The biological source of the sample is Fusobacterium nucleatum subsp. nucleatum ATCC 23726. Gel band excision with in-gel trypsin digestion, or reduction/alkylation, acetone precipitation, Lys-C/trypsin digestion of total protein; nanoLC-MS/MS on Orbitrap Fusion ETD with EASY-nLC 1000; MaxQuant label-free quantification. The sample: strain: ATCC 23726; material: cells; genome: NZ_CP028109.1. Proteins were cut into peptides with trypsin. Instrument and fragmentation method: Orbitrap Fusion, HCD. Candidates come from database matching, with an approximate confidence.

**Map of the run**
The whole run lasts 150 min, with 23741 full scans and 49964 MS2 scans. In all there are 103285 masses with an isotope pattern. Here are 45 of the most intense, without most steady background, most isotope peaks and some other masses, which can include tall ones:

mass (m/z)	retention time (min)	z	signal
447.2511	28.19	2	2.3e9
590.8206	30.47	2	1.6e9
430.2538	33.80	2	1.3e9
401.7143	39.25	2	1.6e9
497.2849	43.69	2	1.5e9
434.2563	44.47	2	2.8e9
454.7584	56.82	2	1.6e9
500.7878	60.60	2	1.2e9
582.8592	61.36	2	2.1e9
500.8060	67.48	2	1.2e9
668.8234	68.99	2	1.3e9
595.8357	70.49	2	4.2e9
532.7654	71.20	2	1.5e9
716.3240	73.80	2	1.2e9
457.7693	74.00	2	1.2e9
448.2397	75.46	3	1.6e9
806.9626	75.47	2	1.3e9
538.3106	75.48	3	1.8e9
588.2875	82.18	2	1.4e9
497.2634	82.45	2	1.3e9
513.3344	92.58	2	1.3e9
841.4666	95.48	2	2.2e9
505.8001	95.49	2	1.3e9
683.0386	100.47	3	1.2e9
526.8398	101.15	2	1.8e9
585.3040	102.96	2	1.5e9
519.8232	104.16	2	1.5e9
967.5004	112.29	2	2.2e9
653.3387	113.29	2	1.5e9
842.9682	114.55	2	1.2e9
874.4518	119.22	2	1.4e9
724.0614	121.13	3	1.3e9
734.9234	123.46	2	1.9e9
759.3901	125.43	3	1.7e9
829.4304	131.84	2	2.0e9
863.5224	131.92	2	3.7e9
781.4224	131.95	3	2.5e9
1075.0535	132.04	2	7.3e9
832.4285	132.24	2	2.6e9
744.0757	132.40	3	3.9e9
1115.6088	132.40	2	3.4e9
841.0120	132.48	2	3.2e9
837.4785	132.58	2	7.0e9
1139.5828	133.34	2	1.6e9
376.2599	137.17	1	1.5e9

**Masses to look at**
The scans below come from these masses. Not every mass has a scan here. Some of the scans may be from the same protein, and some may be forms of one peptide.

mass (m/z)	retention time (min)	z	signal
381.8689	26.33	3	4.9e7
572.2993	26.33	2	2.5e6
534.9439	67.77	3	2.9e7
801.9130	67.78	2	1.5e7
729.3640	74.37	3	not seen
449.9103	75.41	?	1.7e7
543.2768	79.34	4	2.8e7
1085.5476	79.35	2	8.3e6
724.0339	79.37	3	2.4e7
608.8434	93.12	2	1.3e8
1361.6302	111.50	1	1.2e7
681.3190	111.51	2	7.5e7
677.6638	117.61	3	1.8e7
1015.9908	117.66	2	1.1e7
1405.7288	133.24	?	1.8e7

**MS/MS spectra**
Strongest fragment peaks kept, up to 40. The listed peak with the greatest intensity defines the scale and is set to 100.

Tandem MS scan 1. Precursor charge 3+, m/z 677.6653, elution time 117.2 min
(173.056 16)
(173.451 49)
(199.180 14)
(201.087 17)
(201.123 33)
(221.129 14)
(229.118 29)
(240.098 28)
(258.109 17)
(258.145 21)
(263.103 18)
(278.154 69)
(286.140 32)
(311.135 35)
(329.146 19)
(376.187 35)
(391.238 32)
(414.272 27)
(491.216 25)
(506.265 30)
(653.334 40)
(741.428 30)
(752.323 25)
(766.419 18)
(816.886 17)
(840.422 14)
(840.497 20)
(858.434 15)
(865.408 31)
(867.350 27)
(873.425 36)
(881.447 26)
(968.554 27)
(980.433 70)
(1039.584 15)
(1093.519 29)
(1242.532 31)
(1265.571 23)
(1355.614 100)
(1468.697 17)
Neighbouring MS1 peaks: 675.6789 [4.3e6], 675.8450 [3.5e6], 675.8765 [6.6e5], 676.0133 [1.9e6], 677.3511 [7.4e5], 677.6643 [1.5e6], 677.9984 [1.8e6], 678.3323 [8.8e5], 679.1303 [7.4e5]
Candidate: DGIIDRTSYEDLFDIMK, 99%
From: Nicotinate phosphoribosyltransferase (pncB, D5RBZ8)
Fragment matches: b2 (173.056), a3 (258.145), y2 (278.154), b3 (286.140), DLF internal (376.187), y3 (391.238), DLFD internal (491.216), y4 (506.265), y5 (653.334), y6 (766.419), y13++ (816.886), b8-H2O (840.422), b8 (858.434), y14++ (873.425), y7 (881.447), b11 (1265.571)

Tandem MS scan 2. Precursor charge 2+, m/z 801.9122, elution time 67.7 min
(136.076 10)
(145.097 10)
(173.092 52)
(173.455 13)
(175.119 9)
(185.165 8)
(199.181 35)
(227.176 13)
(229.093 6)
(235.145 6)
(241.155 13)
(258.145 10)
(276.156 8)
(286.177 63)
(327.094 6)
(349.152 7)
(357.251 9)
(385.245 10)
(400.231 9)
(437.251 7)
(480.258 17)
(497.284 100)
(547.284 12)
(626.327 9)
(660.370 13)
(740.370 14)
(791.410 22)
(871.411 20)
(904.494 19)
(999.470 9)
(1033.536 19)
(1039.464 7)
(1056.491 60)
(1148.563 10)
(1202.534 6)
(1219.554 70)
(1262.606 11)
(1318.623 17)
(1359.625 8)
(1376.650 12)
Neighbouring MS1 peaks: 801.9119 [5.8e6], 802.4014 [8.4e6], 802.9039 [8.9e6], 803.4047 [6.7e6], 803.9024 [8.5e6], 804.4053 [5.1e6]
Candidate: LLNNDELMIRDEK, 99%
From: Nicotinate phosphoribosyltransferase (pncB, D5RBZ8)
Fragment matches: a2 (199.181), b2 (227.176), y2-H2O (258.145), y2 (276.156), b4-H2O (437.251), y4 (547.284), y5 (660.370), y6 (791.410), y7 (904.494), y8 (1033.536), y9 (1148.563), y10 (1262.606), y11-NH3 (1359.625), y11 (1376.650)

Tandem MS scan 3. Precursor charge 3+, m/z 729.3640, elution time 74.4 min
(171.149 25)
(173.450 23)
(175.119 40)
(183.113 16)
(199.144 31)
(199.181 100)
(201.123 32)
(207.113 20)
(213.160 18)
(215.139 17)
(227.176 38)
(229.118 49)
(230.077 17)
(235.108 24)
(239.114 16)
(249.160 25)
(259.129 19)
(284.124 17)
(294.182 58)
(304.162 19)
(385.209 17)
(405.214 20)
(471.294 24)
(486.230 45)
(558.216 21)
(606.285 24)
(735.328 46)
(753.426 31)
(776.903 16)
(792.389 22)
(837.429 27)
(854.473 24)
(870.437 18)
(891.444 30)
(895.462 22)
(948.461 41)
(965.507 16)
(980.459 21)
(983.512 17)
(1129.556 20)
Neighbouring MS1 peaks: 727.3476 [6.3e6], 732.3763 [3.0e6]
Candidate: LLNNDELM[+15.9949]IRDEKYEFK, 60%; alternatively anything else, 40%
From: Nicotinate phosphoribosyltransferase (pncB, D5RBZ8), if the peptide is right
Fragment matches: a2 (199.181), b2 (227.176), y2 (294.182), y3-H2O (405.214), b13-NH3++ (792.389), y15-CH4SO++ (948.461), y15++ (980.459)

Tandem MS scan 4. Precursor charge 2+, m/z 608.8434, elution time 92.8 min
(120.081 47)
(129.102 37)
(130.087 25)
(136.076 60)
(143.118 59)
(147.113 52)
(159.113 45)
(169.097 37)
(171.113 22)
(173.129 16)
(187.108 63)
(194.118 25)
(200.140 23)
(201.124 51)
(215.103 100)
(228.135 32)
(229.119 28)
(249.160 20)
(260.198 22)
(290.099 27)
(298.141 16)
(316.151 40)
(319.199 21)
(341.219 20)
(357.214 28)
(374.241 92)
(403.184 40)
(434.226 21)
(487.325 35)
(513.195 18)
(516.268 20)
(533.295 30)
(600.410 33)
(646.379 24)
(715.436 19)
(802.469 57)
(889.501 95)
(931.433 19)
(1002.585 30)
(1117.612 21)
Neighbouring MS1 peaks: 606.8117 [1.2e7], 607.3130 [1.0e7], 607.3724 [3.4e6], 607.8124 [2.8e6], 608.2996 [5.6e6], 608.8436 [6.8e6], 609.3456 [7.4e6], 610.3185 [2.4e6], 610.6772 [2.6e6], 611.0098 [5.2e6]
Candidate: VDLSSDLINLK, 99%
From: Nicotinate phosphoribosyltransferase (pncB, D5RBZ8)
Fragment matches: y1-H2O (129.102), y1-NH3 (130.087), y1 (147.113), LS-CO internal (173.129), a2 (187.108), IN-CO internal (200.140), LS internal (201.124), b2 (215.103), IN internal (228.135), DL internal (229.119), y2 (260.198), SSD internal (290.099), DLS-H2O internal (298.141), DLS internal (316.151), LIN internal (341.219), y3-NH3 (357.214), y3 (374.241), DLSS internal (403.184), y4 (487.325), y5 (600.410), y6 (715.436), y7 (802.469), y8 (889.501), y9 (1002.585), y10 (1117.612)

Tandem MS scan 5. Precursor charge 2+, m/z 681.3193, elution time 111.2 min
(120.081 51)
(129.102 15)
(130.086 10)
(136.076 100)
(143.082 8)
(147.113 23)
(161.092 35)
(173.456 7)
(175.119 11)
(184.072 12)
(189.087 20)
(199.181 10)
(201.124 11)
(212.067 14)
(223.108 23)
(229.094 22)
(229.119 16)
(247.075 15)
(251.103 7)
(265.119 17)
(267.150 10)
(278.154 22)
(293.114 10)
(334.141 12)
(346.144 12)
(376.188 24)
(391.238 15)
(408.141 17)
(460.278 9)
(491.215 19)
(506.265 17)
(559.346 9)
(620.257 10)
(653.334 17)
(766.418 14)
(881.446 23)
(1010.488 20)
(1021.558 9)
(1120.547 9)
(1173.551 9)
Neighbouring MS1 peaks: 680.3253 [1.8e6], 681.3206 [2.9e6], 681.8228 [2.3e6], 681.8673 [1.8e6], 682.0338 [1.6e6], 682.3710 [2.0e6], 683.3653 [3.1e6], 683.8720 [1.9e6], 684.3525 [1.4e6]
Against scan 1, the neutral mass is about 669.35 Da lighter. The peaks in common include scan 1's y2, y3, y4, y5, y6 and y7. Moved by the same mass: scan 1's b8 to 189.087 (b2 here).
Candidate: TSYEDLFDIMK, 99%
From: Nicotinate phosphoribosyltransferase (pncB, D5RBZ8)
Fragment matches: F immonium (120.081), y1-H2O (129.102), y1-NH3 (130.086), Y immonium (136.076), y1 (147.113), a2 (161.092), b2 (189.087), DL-CO internal (201.124), SY-CO internal (223.108), DL internal (229.119), SY internal (251.103), YE-CO internal (265.119), y2 (278.154), YE internal (293.114), b3-H2O (334.141), DLF internal (376.188), y3 (391.238), YED internal (408.141), DLFD internal (491.215), y4 (506.265), y5 (653.334), y6 (766.418), y7 (881.446), y8 (1010.488), y9 (1173.551)

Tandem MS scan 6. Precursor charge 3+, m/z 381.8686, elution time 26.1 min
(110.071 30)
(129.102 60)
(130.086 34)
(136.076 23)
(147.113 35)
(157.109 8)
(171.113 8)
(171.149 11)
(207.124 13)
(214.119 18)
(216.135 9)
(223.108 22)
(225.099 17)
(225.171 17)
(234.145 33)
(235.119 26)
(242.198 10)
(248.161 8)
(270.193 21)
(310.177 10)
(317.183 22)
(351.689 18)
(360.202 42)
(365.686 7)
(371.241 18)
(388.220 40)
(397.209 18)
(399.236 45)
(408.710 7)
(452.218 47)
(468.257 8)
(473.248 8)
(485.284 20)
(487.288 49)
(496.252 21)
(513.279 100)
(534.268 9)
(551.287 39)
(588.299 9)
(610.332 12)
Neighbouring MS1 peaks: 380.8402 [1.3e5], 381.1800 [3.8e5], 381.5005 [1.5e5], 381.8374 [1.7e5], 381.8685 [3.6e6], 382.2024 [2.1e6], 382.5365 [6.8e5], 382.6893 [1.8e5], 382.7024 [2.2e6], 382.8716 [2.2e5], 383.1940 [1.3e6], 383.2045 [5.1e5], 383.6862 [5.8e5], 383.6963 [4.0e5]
Candidate: RLENPHSYK, 99%
From: Nicotinate phosphoribosyltransferase (pncB, D5RBZ8)
Fragment matches: H immonium (110.071), y1-H2O (129.102), y1-NH3 (130.086), Y immonium (136.076), y1 (147.113), PH-CO internal (207.124), HS internal (225.099), PH internal (235.119), a2 (242.198), b2 (270.193), y2 (310.177), b6-NH3++ (365.686), a3 (371.241), y3 (397.209), b3 (399.236), b7-H2O++ (408.710), a4 (485.284), b4-NH3 (496.252), b4 (513.279), y4 (534.268), b5 (610.332)

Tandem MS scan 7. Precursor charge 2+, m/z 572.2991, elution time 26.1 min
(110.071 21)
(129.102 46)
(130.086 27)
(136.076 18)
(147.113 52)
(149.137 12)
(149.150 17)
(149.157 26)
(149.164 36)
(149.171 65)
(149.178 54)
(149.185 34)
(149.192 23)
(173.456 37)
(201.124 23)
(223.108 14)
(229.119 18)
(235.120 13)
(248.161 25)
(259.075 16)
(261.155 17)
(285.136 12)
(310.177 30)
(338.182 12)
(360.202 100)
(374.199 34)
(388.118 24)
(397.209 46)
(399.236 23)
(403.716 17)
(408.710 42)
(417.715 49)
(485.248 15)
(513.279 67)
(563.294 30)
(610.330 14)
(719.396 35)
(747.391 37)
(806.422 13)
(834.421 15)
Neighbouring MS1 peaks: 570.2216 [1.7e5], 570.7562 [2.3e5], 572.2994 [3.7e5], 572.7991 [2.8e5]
The same neutral mass as scan 6, at another charge and at about the same time. The peaks in common include scan 6's b3, b4, b5, y1, y2 and y3.
Candidate: RLENPHSYK, 99%
From: Nicotinate phosphoribosyltransferase (pncB, D5RBZ8)
Fragment matches: H immonium (110.071), y1-H2O (129.102), y1-NH3 (130.086), Y immonium (136.076), y1 (147.113), PH internal (235.120), y2 (310.177), b6++ (374.199), y3 (397.209), b3 (399.236), b7-H2O++ (408.710), b7++ (417.715), y8-H2O++ (485.248), b4 (513.279), prec-H2O++ (563.294), b5 (610.330), a6 (719.396), b6 (747.391), b7 (834.421)

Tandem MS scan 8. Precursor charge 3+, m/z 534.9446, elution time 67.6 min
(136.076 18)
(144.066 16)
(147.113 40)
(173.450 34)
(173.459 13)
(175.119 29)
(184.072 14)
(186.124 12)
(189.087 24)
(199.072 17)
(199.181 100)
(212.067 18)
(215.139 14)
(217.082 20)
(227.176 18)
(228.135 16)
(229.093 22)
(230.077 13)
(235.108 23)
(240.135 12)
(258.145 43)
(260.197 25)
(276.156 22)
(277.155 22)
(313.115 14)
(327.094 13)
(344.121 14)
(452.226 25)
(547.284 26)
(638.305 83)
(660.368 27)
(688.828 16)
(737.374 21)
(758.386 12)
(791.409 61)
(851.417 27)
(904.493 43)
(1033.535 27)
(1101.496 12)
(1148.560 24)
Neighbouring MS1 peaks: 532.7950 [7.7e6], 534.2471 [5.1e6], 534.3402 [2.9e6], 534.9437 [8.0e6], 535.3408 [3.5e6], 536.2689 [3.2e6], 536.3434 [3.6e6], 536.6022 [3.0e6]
Same neutral mass as scan 2, in a different charge state and at about the same time. The peaks in common include scan 2's b2, y2, y4, y5, y6, y7, y8 and y9.
Candidate: LLNNDELMIRDEK, 99%
From: Nicotinate phosphoribosyltransferase (pncB, D5RBZ8)
Fragment matches: y1 (147.113), a2 (199.181), b2 (227.176), LN internal (228.135), NN internal (229.093), ND internal (230.077), y2-H2O (258.145), y2 (276.156), NND internal (344.121), y4 (547.284), y5 (660.368), y11++ (688.828), y6 (791.409), y7 (904.493), y8 (1033.535), y9 (1148.560)
Looks chimeric with: DTNVWNYR, 2+, precursor 534.25. Ions: y1 (175.119), b2 (217.082), y3 (452.226), y4 (638.305), y5 (737.374), y6 (851.417)

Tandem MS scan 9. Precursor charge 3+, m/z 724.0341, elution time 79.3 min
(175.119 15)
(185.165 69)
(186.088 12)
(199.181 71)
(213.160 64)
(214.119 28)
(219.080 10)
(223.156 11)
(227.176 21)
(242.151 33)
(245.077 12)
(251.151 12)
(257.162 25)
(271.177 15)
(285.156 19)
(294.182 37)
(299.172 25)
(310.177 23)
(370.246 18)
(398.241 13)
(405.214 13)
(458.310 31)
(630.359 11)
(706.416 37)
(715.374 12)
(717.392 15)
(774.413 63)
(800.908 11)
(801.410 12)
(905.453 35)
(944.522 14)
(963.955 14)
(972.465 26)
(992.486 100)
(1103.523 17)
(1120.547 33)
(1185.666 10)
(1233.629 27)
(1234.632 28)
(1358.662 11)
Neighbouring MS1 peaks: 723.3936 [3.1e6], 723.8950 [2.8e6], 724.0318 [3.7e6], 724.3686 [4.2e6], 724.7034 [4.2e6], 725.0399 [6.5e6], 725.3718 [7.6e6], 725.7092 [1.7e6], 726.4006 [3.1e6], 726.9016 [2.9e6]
Candidate: LLNNDELMIRDEKYEFK, 90%
From: Nicotinate phosphoribosyltransferase (pncB, D5RBZ8)
Fragment matches: a2 (199.181), b2 (227.176), y2 (294.182), y3-H2O (405.214), y12++ (800.908), y12++ isotope (801.410), y15-NH3++ (963.955), y15++ (972.465)
Looks chimeric with: VILQSMGSGDVLAR, 2+, precursor 723.39. Ions: y1 (175.119), b2 (213.160), y4 (458.310), y6 (630.359), y7 (717.392), y8 (774.413), y9 (905.453), y10 (992.486), y11 (1120.547), y12 (1233.629)

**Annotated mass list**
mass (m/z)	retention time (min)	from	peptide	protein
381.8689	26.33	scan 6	RLENPHSYK	pncB
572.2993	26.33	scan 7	RLENPHSYK	pncB
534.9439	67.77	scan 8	LLNNDELMIRDEK	pncB
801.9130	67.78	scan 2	LLNNDELMIRDEK	pncB
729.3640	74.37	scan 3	LLNNDELM[+15.9949]IRDEKYEFK (uncertain)	pncB, if the peptide is right
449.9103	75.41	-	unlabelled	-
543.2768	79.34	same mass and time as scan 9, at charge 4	LLNNDELMIRDEKYEFK	pncB
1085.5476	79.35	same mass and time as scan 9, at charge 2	LLNNDELMIRDEKYEFK	pncB
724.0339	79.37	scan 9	LLNNDELMIRDEKYEFK	pncB
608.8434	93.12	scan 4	VDLSSDLINLK	pncB
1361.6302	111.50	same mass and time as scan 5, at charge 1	TSYEDLFDIMK	pncB
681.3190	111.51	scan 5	TSYEDLFDIMK	pncB
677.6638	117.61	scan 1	DGIIDRTSYEDLFDIMK	pncB
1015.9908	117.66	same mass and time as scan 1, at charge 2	DGIIDRTSYEDLFDIMK	pncB
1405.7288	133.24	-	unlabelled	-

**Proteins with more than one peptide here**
- Scans 1, 2, 4, 5, 6, 7, 8 and 9: 6 peptides of Nicotinate phosphoribosyltransferase (pncB, D5RBZ8). These scans cover residues 401-417, 438-454 and 472-491 of its 501 residues. Scan 3 may belong here too.